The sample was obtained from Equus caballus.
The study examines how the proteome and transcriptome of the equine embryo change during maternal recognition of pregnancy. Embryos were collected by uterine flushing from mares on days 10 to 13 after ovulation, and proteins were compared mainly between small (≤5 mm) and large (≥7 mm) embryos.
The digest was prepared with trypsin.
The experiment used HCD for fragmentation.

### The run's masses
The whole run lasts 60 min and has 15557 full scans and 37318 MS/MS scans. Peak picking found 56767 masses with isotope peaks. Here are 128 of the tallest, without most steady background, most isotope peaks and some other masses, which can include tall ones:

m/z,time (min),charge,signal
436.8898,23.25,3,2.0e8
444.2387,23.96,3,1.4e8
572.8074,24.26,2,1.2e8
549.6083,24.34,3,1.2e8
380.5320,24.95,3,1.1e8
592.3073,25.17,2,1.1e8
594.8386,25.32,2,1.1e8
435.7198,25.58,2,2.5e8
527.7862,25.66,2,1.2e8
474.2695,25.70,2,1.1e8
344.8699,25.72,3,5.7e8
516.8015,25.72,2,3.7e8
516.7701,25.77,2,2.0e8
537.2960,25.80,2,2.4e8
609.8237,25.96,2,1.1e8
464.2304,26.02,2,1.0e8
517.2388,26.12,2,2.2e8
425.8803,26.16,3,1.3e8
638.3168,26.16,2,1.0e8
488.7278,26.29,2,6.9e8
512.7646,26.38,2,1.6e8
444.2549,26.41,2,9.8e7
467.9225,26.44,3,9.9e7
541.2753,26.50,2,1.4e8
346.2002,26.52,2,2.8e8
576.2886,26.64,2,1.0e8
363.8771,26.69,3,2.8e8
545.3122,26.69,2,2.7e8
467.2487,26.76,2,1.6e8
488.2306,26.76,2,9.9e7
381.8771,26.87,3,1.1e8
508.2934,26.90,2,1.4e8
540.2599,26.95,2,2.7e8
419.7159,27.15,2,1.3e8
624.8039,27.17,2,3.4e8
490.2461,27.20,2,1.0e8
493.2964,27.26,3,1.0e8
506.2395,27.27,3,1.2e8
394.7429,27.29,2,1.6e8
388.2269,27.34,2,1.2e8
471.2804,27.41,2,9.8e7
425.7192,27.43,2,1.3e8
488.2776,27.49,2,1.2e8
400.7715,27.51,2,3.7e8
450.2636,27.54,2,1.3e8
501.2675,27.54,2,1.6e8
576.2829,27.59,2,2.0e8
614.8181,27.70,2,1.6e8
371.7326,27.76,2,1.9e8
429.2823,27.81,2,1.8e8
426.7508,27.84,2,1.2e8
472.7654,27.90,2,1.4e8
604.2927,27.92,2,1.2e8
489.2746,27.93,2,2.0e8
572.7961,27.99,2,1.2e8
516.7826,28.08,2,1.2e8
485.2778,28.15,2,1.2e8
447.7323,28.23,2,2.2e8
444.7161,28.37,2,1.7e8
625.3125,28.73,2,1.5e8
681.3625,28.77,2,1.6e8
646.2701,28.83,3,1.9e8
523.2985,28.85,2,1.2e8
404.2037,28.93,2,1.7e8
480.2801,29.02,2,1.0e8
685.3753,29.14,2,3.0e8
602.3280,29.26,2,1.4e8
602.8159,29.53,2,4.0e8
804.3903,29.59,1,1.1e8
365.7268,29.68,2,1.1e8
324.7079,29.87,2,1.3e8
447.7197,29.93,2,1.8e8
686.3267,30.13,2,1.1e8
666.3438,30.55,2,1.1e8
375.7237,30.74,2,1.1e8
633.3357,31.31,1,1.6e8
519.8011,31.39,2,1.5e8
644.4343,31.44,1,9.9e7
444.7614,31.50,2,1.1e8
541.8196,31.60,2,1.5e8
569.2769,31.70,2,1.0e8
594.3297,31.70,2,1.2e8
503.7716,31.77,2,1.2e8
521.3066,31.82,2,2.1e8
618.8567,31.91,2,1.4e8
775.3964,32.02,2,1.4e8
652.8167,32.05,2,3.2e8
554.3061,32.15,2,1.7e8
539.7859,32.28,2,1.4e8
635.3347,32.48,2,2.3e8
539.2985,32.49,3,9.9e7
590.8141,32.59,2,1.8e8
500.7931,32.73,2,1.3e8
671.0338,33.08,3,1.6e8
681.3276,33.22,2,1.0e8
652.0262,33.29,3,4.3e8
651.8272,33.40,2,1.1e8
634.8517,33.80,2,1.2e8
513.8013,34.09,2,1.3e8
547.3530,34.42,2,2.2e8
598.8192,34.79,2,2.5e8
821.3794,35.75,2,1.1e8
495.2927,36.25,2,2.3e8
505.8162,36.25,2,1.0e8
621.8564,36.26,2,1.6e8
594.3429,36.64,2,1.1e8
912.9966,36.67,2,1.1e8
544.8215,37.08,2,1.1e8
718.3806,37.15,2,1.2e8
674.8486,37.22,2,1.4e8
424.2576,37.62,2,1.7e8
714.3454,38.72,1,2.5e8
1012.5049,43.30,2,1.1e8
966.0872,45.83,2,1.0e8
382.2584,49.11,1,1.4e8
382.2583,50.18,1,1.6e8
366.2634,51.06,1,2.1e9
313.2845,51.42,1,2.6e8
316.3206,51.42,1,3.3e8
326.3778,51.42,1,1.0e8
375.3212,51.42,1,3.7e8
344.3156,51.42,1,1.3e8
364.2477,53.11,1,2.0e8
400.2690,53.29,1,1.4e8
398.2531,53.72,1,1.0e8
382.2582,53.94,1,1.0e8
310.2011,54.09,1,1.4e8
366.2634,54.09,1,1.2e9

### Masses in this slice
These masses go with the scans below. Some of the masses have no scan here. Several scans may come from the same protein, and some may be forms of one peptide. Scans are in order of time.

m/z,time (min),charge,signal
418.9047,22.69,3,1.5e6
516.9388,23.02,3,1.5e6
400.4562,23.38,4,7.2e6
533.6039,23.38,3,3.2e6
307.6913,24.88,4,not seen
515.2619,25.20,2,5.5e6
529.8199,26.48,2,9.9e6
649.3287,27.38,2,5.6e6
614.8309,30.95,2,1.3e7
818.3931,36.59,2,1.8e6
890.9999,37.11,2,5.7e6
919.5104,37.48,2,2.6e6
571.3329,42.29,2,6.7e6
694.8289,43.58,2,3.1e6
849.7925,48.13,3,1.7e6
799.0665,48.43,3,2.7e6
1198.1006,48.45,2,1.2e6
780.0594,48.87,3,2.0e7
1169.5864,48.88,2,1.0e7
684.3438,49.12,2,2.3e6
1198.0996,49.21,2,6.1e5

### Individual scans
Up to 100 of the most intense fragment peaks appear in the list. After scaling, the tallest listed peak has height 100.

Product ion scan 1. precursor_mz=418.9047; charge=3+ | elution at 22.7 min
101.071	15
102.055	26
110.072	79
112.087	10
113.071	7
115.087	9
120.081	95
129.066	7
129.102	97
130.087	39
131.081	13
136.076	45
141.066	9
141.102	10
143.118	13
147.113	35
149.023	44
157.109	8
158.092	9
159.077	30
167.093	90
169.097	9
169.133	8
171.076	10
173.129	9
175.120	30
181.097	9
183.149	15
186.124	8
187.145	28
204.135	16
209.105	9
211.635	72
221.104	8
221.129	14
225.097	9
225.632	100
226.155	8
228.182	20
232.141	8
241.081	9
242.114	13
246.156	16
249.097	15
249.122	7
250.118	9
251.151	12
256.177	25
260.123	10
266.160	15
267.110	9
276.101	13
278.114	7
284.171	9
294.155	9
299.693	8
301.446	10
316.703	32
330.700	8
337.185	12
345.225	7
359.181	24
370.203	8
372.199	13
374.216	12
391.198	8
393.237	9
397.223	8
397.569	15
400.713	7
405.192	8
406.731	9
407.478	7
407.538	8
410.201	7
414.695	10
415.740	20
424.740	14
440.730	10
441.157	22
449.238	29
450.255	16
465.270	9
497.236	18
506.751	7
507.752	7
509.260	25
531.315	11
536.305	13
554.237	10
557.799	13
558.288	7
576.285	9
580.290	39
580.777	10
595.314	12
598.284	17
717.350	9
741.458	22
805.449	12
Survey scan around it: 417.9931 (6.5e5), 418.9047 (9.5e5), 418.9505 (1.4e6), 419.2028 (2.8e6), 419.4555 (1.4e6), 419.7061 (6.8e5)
Peptide: RVH(+57.02)PISTM(+15.99)IK, probable, 90%
Peak labels: 110.072 [Imm-H]; 112.087 [Imm-R-17]; 120.081 [b2-17^2+]; 129.102 [y1-18]; 130.087 [y1-17]; 147.113 [y1]; 225.632 [b3^2+]; 228.182 [a2]; 256.177 [b2]; 330.700 [b5^2+]; 374.216 [b6^2+]; 397.569 [precursor-64^3+]; 424.740 [b7^2+]; 450.255 [b3]; 531.315 [y5-64]; 595.314 [y5]; 805.449 [y7]

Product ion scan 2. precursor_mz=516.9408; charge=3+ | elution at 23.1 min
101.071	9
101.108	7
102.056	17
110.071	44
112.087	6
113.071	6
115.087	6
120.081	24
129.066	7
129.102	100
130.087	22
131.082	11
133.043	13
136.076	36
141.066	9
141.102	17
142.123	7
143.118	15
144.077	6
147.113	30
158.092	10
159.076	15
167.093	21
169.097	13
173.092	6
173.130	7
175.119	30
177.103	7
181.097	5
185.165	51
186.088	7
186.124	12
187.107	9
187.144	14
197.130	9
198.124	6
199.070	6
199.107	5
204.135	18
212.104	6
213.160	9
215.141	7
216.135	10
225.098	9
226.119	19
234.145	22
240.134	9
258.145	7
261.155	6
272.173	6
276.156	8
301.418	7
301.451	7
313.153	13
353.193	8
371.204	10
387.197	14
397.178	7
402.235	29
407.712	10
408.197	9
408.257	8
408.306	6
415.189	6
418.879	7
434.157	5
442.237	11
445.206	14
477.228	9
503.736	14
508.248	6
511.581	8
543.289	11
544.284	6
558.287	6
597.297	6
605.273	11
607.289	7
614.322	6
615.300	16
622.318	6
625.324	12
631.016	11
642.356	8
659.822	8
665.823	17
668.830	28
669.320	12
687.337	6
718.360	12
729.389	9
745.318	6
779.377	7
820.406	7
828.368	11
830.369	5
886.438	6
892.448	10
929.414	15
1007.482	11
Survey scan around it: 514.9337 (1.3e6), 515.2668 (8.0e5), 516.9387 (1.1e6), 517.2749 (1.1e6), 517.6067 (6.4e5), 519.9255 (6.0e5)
Peptide: IVSGK(+57.02)DYSVTAHSK, possible, 60%; or IVSGKD(+57.02)YSVTAHSK, unlikely, 10%
Same sequence; the site is what is uncertain.
Peak labels, assuming the first: 101.108 [Imm-K]; 110.071 [Imm-H]; 129.102 [y1-18]; 130.087 [y1-17]; 136.076 [Imm-Y]; 147.113 [y1]; 177.103 [y3-18^2+]; 185.165 [a2]; 213.160 [b2]; 216.135 [y2-18]; 234.145 [y2]; 353.193 [y3-18]; 371.204 [y3]; 442.237 [y4]; 445.206 [internal SGK(+57.02)D]; 543.289 [y5]; 642.356 [y6]; 659.822 [y12-18^2+]; 668.830 [y12^2+]; 718.360 [y13^2+]; 729.389 [y7]; 892.448 [y8]; 1007.482 [y9]

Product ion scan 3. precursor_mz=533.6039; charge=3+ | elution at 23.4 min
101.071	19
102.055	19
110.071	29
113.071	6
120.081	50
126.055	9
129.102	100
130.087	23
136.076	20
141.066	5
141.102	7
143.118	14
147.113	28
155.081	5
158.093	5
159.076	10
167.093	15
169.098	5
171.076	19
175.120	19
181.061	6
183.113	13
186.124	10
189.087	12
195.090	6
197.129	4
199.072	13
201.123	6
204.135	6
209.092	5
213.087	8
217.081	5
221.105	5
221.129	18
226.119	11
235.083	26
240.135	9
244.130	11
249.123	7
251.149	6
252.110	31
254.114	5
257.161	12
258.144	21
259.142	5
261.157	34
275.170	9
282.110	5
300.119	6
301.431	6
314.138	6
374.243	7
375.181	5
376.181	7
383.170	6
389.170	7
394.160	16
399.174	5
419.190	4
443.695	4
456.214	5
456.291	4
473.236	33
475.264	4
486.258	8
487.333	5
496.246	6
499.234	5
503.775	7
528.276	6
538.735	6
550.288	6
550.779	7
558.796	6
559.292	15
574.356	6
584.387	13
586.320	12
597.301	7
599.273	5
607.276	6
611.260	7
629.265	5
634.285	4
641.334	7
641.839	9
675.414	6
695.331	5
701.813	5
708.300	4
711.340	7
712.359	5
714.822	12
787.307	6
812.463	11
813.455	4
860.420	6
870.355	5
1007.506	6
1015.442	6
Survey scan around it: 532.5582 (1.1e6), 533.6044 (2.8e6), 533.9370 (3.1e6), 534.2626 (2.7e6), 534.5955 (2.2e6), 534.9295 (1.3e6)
Peptide: ESTFQGHHTSIVQK, confident, 99%
Peak labels: 101.071 [Imm-Q]; 102.055 [a1]; 110.071 [Imm-H]; 120.081 [Imm-F]; 129.102 [y1-18]; 130.087 [y1-17]; 147.113 [y1]; 189.087 [a2]; 199.072 [b2-18]; 217.081 [b2]; 257.161 [y2-18]; 258.144 [y2-17]; 275.170 [y2]; 300.119 [b3-18]; 374.243 [y3]; 475.264 [y8^2+]; 487.333 [y4]; 503.775 [y9^2+]; 558.796 [y10-18^2+]; 559.292 [y10-17^2+]; 574.356 [y5]; 641.334 [y11^2+]; 641.839 [y11^2+ iso1]; 675.414 [y6]; 812.463 [y7]

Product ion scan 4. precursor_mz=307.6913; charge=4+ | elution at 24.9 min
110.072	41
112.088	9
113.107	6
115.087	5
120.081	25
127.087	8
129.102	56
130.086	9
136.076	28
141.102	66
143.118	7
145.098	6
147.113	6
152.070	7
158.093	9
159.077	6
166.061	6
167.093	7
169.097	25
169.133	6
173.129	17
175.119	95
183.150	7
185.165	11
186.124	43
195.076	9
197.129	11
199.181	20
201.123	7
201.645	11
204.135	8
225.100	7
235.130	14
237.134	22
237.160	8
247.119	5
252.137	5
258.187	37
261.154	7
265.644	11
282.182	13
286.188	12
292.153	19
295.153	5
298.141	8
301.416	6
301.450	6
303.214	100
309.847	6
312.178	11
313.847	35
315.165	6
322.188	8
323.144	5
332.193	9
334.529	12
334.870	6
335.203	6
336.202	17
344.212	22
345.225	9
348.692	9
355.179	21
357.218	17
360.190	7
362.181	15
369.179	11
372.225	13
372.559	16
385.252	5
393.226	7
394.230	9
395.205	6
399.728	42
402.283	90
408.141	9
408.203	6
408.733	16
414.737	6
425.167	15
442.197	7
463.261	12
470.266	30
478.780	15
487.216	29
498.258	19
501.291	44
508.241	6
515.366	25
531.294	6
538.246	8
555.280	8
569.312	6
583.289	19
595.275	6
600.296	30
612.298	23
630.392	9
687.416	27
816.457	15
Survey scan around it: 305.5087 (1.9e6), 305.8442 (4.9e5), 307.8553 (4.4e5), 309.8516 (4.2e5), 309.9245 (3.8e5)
Peptide: (+57.02)-LIKEGDIVKR, possible, 45%; or LIK(+57.02)EGDIVKR, possible, 45%
Same sequence; the site is what is uncertain.
Peak labels, assuming the first: 112.088 [Imm-R-17]; 143.118 [a1]; 158.093 [y1-17]; 175.119 [y1]; 201.645 [y3^2+]; 258.187 [y4^2+]; 286.188 [y2-17]; 303.214 [y2]; 315.165 [internal KEG]; 335.203 [y6-18^2+]; 344.212 [y6^2+]; 385.252 [y3-17]; 399.728 [y7-18^2+]; 402.283 [y3]; 408.733 [y7^2+]; 515.366 [y4]; 630.392 [y5]; 687.416 [y6]; 816.457 [y7]

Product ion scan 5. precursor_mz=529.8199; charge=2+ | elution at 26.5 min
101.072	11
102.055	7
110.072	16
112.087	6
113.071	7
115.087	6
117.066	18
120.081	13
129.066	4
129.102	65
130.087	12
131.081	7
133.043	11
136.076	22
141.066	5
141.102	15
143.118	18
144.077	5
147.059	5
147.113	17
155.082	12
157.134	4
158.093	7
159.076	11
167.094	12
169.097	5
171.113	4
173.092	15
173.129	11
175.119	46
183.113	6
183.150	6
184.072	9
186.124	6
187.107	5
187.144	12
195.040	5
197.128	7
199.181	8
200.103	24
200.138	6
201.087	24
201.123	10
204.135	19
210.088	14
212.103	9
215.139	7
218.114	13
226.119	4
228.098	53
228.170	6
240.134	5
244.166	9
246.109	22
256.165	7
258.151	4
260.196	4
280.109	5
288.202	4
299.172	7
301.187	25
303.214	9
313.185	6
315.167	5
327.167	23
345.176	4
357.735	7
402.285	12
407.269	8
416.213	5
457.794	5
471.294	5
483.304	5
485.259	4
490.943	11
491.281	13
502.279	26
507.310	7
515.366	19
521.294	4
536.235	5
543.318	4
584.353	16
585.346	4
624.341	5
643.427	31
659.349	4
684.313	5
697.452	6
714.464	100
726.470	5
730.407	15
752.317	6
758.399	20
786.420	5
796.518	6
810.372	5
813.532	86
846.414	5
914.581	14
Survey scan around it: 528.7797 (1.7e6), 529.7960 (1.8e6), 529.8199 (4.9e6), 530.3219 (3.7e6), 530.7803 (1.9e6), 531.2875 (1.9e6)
Peptide: (+57.02)-STVAQLVKR, probable, 85%
Peak labels: 101.072 [Imm-Q]; 112.087 [Imm-R-17]; 117.066 [a1]; 158.093 [y1-17]; 175.119 [y1]; 218.114 [a2]; 228.098 [b2-18]; 246.109 [b2]; 299.172 [internal VAQ]; 303.214 [y2]; 313.185 [internal AQL]; 327.167 [b3-18]; 345.176 [b3]; 357.735 [y6^2+]; 402.285 [y3]; 407.269 [y7^2+]; 416.213 [b4]; 457.794 [y8^2+]; 515.366 [y4]; 643.427 [y5]; 714.464 [y6]; 813.532 [y7]; 914.581 [y8]

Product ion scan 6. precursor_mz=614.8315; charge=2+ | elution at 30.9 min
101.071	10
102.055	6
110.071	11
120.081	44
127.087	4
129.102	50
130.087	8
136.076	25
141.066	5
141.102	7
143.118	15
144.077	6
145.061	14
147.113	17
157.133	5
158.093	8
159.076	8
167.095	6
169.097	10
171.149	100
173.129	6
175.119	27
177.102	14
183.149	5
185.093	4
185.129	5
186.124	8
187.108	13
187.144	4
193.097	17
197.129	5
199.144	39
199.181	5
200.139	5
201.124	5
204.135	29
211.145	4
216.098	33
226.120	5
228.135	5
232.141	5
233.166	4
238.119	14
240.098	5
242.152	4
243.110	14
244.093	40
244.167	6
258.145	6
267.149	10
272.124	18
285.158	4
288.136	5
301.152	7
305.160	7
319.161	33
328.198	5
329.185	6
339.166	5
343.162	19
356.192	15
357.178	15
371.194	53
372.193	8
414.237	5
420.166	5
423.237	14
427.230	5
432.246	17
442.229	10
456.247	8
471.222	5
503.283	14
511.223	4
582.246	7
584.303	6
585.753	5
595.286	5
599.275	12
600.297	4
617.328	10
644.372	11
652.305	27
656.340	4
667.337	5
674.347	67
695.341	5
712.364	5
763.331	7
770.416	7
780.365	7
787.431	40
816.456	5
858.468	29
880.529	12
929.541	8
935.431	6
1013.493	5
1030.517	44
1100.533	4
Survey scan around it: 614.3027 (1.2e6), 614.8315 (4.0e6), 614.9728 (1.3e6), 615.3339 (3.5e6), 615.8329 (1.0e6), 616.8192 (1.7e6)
Peptide: VVD(+57.02)ALGNAIDGK, probable, 90%
Peak labels: 129.102 [y1-18]; 130.087 [y1-17]; 147.113 [y1]; 157.133 [internal AL-28]; 171.149 [a2]; 185.129 [internal AL]; 186.124 [y2-18]; 187.108 [y2-17]; 199.144 [b2]; 204.135 [y2]; 216.098 [internal D(+57.02)A-28]; 242.152 [internal ALG]; 243.110 [internal GNA]; 244.093 [internal D(+57.02)A]; 272.124 [internal VD(+57.02)]; 285.158 [internal LGN]; 301.152 [y3-18]; 319.161 [y3]; 343.162 [internal VD(+57.02)A]; 356.192 [internal ALGN]; 357.178 [internal D(+57.02)AL]; 371.194 [b3]; 414.237 [y4-18]; 432.246 [y4]; 442.229 [b4]; 456.247 [internal VD(+57.02)AL]; 503.283 [y5]; 600.297 [y6-17]; 617.328 [y6]; 656.340 [y7-18]; 674.347 [y7]; 787.431 [y8]; 858.468 [y9]; 1013.493 [y10-17]; 1030.517 [y10]

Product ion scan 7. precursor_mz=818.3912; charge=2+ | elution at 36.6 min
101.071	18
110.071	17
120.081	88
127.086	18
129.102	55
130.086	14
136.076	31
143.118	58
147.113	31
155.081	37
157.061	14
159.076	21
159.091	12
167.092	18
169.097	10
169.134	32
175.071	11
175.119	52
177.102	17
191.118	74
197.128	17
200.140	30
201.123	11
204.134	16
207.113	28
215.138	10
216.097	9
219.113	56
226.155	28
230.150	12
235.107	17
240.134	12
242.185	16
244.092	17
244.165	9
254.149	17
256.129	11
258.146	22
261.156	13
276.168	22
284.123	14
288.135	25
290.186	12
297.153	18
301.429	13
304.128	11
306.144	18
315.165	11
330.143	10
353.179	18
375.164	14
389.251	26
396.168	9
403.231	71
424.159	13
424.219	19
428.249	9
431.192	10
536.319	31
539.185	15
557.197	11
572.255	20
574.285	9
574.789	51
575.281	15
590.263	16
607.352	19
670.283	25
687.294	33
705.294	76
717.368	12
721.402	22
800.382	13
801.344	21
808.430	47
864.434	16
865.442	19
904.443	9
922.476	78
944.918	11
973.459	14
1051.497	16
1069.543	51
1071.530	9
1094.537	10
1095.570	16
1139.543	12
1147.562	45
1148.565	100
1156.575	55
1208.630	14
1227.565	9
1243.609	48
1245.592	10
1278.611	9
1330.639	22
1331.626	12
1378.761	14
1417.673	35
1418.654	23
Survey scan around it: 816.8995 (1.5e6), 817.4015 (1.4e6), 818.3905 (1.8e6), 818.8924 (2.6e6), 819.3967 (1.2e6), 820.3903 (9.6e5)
Peptide: AFSSSSFNSNAFLTR, confident, 99%
Peak labels: 120.081 [Imm-F]; 175.119 [y1]; 191.118 [a2]; 219.113 [b2]; 276.168 [y2]; 288.135 [b3-18]; 306.144 [b3]; 375.164 [b4-18]; 389.251 [y3]; 536.319 [y4]; 607.352 [y5]; 721.402 [y6]; 808.430 [y7]; 922.476 [y8]; 1069.543 [y9]; 1139.543 [y10-17]; 1156.575 [y10]; 1243.609 [y11]; 1330.639 [y12]; 1417.673 [y13]

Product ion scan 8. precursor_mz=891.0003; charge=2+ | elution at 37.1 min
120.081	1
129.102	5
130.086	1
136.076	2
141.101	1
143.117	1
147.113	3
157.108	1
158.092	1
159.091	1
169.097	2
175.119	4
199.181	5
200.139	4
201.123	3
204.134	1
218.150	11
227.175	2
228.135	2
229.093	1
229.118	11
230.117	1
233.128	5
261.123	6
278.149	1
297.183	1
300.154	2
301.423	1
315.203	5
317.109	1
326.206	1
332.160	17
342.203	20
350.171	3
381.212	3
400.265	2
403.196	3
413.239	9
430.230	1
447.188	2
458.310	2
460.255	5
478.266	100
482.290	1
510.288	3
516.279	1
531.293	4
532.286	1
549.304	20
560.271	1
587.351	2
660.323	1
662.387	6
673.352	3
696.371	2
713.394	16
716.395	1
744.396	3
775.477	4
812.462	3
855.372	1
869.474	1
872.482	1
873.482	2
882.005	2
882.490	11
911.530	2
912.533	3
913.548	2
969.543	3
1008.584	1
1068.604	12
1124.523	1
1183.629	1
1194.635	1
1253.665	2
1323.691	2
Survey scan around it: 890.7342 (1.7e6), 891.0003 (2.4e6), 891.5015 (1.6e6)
Peptide: RTGAIVDVPVGEELLGR, confident, 99%
Peak labels: 157.108 [y1-18]; 158.092 [y1-17]; 175.119 [y1]; 458.310 [y4]; 587.351 [y5]; 696.371 [b7-17]; 713.394 [b7]; 716.395 [y6]; 812.462 [b8]; 872.482 [y8]; 882.490 [precursor-17^2+]; 969.543 [y9]; 1008.584 [b10]; 1068.604 [y10]; 1183.629 [y11]; 1323.691 [b13]

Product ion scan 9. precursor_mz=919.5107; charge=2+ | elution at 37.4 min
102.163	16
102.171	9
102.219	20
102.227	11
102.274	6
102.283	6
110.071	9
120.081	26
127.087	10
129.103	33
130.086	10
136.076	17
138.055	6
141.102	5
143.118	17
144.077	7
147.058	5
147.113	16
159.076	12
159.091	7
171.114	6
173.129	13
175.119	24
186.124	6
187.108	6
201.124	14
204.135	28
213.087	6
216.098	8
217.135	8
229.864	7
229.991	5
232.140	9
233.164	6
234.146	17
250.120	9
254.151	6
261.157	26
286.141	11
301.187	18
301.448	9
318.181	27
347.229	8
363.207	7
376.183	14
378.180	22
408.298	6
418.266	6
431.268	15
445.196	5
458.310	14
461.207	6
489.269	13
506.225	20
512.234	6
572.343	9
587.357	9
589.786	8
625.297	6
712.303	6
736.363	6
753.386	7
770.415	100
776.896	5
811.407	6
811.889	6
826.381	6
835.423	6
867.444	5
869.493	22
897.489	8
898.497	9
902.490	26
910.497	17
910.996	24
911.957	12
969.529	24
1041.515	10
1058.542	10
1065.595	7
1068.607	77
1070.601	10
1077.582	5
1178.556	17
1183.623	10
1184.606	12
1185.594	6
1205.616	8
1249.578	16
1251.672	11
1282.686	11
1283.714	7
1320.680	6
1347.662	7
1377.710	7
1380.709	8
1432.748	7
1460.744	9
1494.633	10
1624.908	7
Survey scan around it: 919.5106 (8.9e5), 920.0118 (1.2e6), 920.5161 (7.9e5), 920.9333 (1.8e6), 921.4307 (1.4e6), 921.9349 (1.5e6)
Against scan 8, the neutral mass is about 57.02 Da heavier. Shared peaks include that scan's y1, y4, y5, y9, y10 and y11. Moved by the same mass: that scan's b7 to 770.415, b8 to 869.493, b10 to 1065.595, b13 to 1380.709.
Peptide: (+57.02)-RTGAIVDVPVGEELLGR, likely, 75%
Peak labels: 175.119 [y1]; 232.140 [y2]; 254.151 [internal PVG]; 286.141 [internal VGE]; 458.310 [y4]; 512.234 [internal PVGEE]; 587.357 [y5]; 753.386 [b7-17]; 770.415 [b7]; 869.493 [b8]; 910.497 [precursor-18^2+]; 910.996 [precursor-17^2+]; 969.529 [y9]; 1065.595 [b10]; 1068.607 [y10]; 1183.623 [y11]; 1251.672 [b12]; 1282.686 [y12]; 1380.709 [b13]; 1624.908 [y16]

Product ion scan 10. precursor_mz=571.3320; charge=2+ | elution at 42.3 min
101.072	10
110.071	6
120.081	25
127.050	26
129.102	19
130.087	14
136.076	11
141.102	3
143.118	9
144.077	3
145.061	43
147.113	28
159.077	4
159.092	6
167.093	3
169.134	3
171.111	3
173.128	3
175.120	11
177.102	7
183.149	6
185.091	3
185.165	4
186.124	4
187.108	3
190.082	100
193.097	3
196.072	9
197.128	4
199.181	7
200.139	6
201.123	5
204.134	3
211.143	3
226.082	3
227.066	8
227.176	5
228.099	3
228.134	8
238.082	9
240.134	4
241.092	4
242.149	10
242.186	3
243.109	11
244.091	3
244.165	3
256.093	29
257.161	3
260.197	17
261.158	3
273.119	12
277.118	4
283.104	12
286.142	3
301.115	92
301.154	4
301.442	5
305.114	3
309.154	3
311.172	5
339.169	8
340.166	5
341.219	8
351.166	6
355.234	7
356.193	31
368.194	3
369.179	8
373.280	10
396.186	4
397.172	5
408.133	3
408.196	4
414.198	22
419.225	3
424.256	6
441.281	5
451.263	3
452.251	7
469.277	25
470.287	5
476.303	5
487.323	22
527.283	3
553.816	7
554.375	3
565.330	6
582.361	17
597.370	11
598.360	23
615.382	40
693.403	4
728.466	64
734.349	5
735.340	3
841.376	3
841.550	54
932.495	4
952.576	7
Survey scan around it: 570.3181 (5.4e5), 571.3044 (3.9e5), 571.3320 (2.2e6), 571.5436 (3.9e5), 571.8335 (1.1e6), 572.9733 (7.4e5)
Peptide: D(+57.02)QLIQNLLK, possible, 45%; or (+57.02)-DQLIQNLLK, unlikely, 30%
Same sequence; the site is what is uncertain.
Peak labels, assuming the first: 101.072 [Imm-Q]; 129.102 [y1-18]; 130.087 [y1-17]; 145.061 [a1]; 147.113 [y1]; 199.181 [internal LI-28]; 200.139 [internal NL-28]; 227.176 [internal LI]; 228.134 [internal NL]; 242.149 [internal QL]; 242.186 [y2-18]; 243.109 [internal QN]; 244.165 [y4^2+]; 260.197 [y2]; 273.119 [a2]; 283.104 [b2-18]; 301.115 [b2]; 341.219 [internal NLL]; 355.234 [internal QLI]; 356.193 [internal IQN]; 373.280 [y3]; 396.186 [b3-18]; 397.172 [b3-17]; 414.198 [b3]; 469.277 [internal LIQN]; 487.323 [y4]; 527.283 [b4]; 598.360 [y5-17]; 615.382 [y5]; 728.466 [y6]; 841.550 [y7]; 952.576 [y8-17]

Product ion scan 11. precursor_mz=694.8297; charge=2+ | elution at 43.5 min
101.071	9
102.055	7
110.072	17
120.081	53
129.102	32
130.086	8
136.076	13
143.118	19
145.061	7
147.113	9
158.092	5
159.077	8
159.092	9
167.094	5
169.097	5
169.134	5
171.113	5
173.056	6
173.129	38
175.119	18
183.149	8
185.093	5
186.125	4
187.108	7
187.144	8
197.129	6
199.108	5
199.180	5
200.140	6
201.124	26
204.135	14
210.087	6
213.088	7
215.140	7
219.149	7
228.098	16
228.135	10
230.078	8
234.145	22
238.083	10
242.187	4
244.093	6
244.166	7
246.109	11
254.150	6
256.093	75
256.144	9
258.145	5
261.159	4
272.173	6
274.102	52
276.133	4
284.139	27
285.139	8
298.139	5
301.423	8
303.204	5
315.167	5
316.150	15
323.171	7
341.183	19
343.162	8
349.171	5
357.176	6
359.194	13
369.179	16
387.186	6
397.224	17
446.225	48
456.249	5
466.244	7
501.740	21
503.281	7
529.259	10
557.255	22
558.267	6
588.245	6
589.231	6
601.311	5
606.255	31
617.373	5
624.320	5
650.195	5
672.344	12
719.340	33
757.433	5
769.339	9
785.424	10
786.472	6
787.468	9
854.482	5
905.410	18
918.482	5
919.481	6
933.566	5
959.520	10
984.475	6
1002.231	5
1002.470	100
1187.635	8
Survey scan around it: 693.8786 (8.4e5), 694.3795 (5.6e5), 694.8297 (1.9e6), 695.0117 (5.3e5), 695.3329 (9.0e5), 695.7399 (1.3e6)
Peptide: N(+0.98)GTLPWLC(+57.02)PDSK, confident, 99%
Peak labels: 129.102 [y1-18]; 130.086 [y1-17]; 145.061 [a2]; 147.113 [y1]; 159.092 [Imm-W]; 173.056 [b2]; 234.145 [y2]; 246.109 [a3]; 256.093 [b3-18]; 274.102 [b3]; 349.171 [y3]; 359.194 [a4]; 369.179 [b4-18]; 387.186 [b4]; 397.224 [internal LPW]; 446.225 [y4]; 501.740 [y8^2+]; 557.255 [internal PWLC(+57.02)]; 588.245 [y5-18]; 589.231 [y5-17]; 606.255 [y5]; 719.340 [y6]; 769.339 [internal PWLC(+57.02)PD]; 905.410 [y7]; 1002.470 [y8]

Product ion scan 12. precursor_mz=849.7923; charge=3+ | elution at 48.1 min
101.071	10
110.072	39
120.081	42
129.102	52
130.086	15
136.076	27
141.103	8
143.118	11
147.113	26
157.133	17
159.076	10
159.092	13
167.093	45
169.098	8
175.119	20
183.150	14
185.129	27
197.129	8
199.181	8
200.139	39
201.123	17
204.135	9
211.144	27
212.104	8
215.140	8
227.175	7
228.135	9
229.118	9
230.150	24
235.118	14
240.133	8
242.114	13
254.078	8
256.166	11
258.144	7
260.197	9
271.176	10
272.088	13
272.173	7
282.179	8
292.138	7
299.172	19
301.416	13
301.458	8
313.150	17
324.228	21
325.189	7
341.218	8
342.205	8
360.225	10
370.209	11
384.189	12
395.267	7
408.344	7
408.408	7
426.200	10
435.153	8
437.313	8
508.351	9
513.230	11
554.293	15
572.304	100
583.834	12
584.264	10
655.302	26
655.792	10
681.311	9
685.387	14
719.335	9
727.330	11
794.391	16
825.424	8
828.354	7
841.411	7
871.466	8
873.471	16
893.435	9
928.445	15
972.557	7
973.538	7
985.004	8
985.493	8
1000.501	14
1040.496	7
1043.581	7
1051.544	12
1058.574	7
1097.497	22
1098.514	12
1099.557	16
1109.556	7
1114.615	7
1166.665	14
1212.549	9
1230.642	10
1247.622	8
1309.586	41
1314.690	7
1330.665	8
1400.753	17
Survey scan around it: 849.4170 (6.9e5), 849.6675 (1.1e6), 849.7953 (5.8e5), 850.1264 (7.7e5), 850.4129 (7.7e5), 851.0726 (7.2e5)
Peptide: ALAPLLLAFVTKPN(+0.98)GALESC(+57.02)SFAR, probable, 90%
Peak labels: 120.081 [Imm-F]; 157.133 [a2]; 175.119 [y1]; 185.129 [b2]; 256.166 [b3]; 655.302 [y12^2+]; 719.335 [y13^2+]; 727.330 [y6]; 928.445 [y17^2+]; 985.004 [y18^2+]; 1040.496 [y9]; 1097.497 [y10]; 1212.549 [y11]; 1309.586 [y12]

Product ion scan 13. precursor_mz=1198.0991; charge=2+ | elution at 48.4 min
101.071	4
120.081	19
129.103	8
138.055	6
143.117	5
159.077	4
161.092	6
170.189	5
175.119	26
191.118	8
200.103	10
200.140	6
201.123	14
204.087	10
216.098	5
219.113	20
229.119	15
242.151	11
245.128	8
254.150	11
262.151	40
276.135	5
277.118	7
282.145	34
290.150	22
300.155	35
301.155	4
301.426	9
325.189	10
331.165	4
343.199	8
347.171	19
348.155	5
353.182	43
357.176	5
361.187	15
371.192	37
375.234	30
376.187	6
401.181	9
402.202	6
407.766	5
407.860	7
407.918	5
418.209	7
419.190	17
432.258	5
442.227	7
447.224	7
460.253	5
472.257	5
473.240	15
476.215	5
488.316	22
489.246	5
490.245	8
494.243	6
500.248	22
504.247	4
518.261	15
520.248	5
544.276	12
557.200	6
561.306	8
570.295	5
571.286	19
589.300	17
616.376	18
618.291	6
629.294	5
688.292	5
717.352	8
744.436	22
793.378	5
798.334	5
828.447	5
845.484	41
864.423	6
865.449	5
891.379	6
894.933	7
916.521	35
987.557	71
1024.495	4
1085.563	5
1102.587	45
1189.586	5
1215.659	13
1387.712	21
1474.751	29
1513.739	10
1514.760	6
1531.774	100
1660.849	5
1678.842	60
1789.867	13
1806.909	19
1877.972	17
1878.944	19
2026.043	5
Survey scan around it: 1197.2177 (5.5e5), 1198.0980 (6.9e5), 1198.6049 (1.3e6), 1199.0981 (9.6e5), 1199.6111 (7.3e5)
Peptide: EVAAFAQFGSD(+57.02)LDAATQQLLSR, probable, 90%
Peak labels: 101.071 [Imm-Q]; 120.081 [Imm-F]; 175.119 [y1]; 191.118 [internal AF-28]; 200.103 [internal AQ]; 201.123 [a2]; 219.113 [internal AF]; 229.119 [b2]; 242.151 [internal QL]; 245.128 [y2-17]; 262.151 [y2]; 276.135 [internal QF]; 282.145 [b3-18]; 290.150 [internal AAF]; 300.155 [b3]; 343.199 [a4]; 347.171 [internal FAQ]; 353.182 [b4-18]; 361.187 [internal AAFA]; 371.192 [b4]; 375.234 [y3]; 418.209 [internal AFAQ]; 488.316 [y4]; 494.243 [internal FAQF]; 500.248 [b5-18]; 518.261 [b5]; 561.306 [a6]; 571.286 [b6-18]; 589.300 [b6]; 616.376 [y5]; 717.352 [b7]; 744.436 [y6]; 845.484 [y7]; 864.423 [b8]; 916.521 [y8]; 987.557 [y9]; 1085.563 [y10-17]; 1102.587 [y10]; 1189.586 [precursor-17^2+]; 1215.659 [y11]; 1387.712 [y12]; 1474.751 [y13]; 1514.760 [y14-17]; 1531.774 [y14]; 1678.842 [y15]; 1789.867 [y16-17]; 1806.909 [y16]

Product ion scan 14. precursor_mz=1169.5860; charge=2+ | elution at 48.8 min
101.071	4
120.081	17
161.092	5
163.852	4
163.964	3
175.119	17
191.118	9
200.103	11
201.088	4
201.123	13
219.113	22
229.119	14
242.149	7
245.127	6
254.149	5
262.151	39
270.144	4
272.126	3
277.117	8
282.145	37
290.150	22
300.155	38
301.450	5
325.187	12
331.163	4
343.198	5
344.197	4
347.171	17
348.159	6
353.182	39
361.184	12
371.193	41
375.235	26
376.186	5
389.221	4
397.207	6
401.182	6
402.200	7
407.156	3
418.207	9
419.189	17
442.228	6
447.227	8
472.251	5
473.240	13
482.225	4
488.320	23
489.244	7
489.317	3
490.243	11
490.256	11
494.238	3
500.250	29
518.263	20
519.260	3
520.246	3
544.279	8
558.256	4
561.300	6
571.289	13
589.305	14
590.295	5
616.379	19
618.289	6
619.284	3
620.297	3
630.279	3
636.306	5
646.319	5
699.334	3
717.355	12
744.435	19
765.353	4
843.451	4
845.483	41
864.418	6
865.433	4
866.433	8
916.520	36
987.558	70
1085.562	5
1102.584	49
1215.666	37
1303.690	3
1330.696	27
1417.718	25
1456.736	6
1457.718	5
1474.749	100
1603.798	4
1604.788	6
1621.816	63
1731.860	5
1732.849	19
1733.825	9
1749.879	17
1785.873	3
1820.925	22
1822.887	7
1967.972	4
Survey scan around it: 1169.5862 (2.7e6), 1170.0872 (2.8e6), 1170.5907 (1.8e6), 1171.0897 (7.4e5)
Relative to scan 13, this peptide measures about 57.03 Da lighter. Recurring here: that scan's y4, y5, y6, y7, y8, y9, y10 and y11. Moved by the same mass: scan 13's y12 to 1330.696, y13 to 1417.718, y14 to 1474.749, y15 to 1621.816, y16 to 1749.879.
Peptide: EVAAFAQFGSDLDAATQQLLSR, confident, 99%
Peak labels: 101.071 [Imm-Q]; 120.081 [Imm-F]; 175.119 [y1]; 191.118 [internal AF-28]; 200.103 [internal AQ]; 201.123 [a2]; 219.113 [internal AF]; 229.119 [b2]; 242.149 [internal QL]; 245.127 [y2-17]; 262.151 [y2]; 282.145 [b3-18]; 290.150 [internal AAF]; 300.155 [b3]; 343.198 [a4]; 347.171 [internal FAQ]; 353.182 [b4-18]; 361.184 [internal AAFA]; 371.193 [b4]; 375.235 [y3]; 389.221 [internal VAAF]; 407.156 [internal FGSD]; 418.207 [internal AFAQ]; 488.320 [y4]; 494.238 [internal FAQF]; 500.250 [b5-18]; 518.263 [b5]; 571.289 [b6-18]; 616.379 [y5]; 717.355 [b7]; 744.435 [y6]; 845.483 [y7]; 864.418 [b8]; 866.433 [y16-18^2+]; 916.520 [y8]; 987.558 [y9]; 1085.562 [y10-17]; 1102.584 [y10]; 1215.666 [y11]; 1330.696 [y12]; 1417.718 [y13]; 1456.736 [y14-18]; 1457.718 [y14-17]; 1474.749 [y14]; 1603.798 [y15-18]; 1604.788 [y15-17]; 1621.816 [y15]; 1731.860 [y16-18]; 1732.849 [y16-17]; 1749.879 [y16]; 1820.925 [y17]; 1967.972 [y18]

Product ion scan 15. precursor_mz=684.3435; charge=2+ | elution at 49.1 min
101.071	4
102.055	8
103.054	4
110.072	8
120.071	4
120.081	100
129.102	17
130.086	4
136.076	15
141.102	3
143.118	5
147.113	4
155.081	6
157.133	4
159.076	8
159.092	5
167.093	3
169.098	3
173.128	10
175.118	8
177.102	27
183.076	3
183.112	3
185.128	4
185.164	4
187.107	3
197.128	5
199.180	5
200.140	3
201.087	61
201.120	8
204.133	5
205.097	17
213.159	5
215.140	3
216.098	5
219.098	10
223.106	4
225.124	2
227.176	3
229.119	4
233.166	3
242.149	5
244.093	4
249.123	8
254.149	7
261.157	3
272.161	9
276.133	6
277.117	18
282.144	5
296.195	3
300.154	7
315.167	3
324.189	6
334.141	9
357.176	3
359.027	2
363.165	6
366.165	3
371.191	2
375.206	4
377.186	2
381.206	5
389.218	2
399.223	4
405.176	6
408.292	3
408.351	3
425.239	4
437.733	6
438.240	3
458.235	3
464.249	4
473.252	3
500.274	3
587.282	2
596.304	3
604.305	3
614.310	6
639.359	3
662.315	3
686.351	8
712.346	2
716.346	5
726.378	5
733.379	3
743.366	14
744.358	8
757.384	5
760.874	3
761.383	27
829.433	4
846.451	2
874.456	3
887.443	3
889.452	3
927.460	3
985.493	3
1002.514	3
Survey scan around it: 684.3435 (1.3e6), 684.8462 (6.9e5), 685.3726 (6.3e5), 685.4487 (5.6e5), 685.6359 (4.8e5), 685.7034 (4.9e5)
Peptide: (+57.02)-EIVTNFLAGFEA, possible, 40%; or E(+57.02)IVTNFLAGFEA, unlikely, 30%
Same sequence; the site is what is uncertain.
Peak labels, assuming the first: 102.055 [Imm-E]; 120.081 [Imm-F]; 157.133 [internal LA-28]; 159.076 [a1]; 177.102 [internal GF-28]; 185.128 [internal LA]; 185.164 [internal IV-28]; 201.087 [y2-18]; 205.097 [internal GF]; 213.159 [internal IV]; 216.098 [internal TN]; 219.098 [y2]; 233.166 [internal FL-28]; 242.149 [internal LAG]; 249.123 [internal FE-28]; 261.157 [internal FL]; 272.161 [a2]; 276.133 [internal AGF]; 277.117 [internal FE]; 282.144 [b2-18]; 300.154 [b2]; 315.167 [internal VTN]; 334.141 [internal GFE]; 363.165 [internal TNF]; 366.165 [y3]; 381.206 [b3-18]; 389.218 [internal FLAG]; 399.223 [b3]; 405.176 [y4-18]; 500.274 [b4]; 596.304 [b5-18]; 614.310 [b5]; 743.366 [b6-18]; 744.358 [b6-17]; 761.383 [b6]; 874.456 [b7]; 985.493 [b9-17]; 1002.514 [b9]

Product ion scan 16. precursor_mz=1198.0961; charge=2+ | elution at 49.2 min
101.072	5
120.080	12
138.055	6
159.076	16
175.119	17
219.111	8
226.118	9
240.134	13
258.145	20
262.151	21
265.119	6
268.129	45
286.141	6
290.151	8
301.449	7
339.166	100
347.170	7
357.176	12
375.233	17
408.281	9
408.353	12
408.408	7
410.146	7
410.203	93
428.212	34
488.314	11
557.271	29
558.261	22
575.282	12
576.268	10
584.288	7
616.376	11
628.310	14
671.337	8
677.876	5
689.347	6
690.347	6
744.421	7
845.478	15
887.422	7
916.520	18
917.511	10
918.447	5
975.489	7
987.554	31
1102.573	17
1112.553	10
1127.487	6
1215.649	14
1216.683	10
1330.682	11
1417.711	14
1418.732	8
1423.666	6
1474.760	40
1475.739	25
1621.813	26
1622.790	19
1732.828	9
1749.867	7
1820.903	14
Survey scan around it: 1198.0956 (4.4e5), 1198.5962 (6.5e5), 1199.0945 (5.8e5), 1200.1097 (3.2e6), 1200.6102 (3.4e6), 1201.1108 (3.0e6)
Same precursor as scan 13. A modification may sit on another residue here, which would move the fragments between the two sites. Shared peaks include scan 13's y3, y4, y5, y7, y8, y9, y10 and y11.
Peptide: E(+57.02)VAAFAQFGSDLDAATQQLLSR, likely, 65%
Peak labels: 101.072 [Imm-Q]; 120.080 [Imm-F]; 159.076 [a1]; 175.119 [y1]; 219.111 [internal AF]; 258.145 [a2]; 262.151 [y2]; 268.129 [b2-18]; 286.141 [b2]; 290.151 [internal AAF]; 339.166 [b3-18]; 347.170 [internal FAQ]; 357.176 [b3]; 375.233 [y3]; 410.203 [b4-18]; 428.212 [b4]; 488.314 [y4]; 557.271 [b5-18]; 575.282 [b5]; 616.376 [y5]; 628.310 [b6-18]; 845.478 [y7]; 916.520 [y8]; 975.489 [y18-18^2+]; 987.554 [y9]; 1102.573 [y10]; 1215.649 [y11]; 1330.682 [y12]; 1417.711 [y13]; 1474.760 [y14]; 1621.813 [y15]; 1732.828 [y16-17]; 1749.867 [y16]; 1820.903 [y17]

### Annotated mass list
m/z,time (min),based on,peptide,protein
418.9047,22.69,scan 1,RVH(+57.02)PISTM(+15.99)IK,LDHA
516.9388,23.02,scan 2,IVSGK(+57.02)DYSVTAHSK (uncertain),"LDHA, if the peptide is right"
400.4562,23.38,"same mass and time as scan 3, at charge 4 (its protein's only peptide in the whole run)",ESTFQGHHTSIVQK,MT-CO3 (rests on one peptide)
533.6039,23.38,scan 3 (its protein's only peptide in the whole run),ESTFQGHHTSIVQK,MT-CO3 (rests on one peptide)
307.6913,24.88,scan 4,(+57.02)-LIKEGDIVKR (site uncertain),ATP5F1A
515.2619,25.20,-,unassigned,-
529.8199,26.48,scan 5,(+57.02)-STVAQLVKR,ATP5F1A
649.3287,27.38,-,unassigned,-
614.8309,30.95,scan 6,VVD(+57.02)ALGNAIDGK,ATP5F1A
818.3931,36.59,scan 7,AFSSSSFNSNAFLTR,RANGAP1
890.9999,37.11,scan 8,RTGAIVDVPVGEELLGR,ATP5F1A
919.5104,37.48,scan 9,(+57.02)-RTGAIVDVPVGEELLGR (uncertain),"ATP5F1A, if the peptide is right"
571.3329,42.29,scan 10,D(+57.02)QLIQNLLK (only a guess),"LDHA, if the peptide is right"
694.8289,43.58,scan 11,N(+0.98)GTLPWLC(+57.02)PDSK,MAT2A
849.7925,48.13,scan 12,ALAPLLLAFVTKPN(+0.98)GALESC(+57.02)SFAR,RANGAP1
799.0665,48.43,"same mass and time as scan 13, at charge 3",EVAAFAQFGSD(+57.02)LDAATQQLLSR,ATP5F1A
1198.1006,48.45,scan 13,EVAAFAQFGSD(+57.02)LDAATQQLLSR,ATP5F1A
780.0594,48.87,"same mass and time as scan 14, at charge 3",EVAAFAQFGSDLDAATQQLLSR,ATP5F1A
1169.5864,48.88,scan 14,EVAAFAQFGSDLDAATQQLLSR,ATP5F1A
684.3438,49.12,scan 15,(+57.02)-EIVTNFLAGFEA (only a guess),"ATP5F1A, if the peptide is right"
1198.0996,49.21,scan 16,E(+57.02)VAAFAQFGSDLDAATQQLLSR (uncertain),"ATP5F1A, if the peptide is right"

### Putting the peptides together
- Scans 4, 5, 6, 8, 13 and 14: 5 peptides of ATP synthase subunit alpha (ATP5F1A, F6XUJ2). These scans cover residues 124-161, 254-262 and 442-463 of its 553 residues. Scans 9, 15 and 16 may belong here too.
- Scans 7 and 12: 2 peptides of Ran GTPase-activating protein 1 (RANGAP1, A0A9L0TE36). These scans cover residues 504-518 and 557-580 of its 664 residues.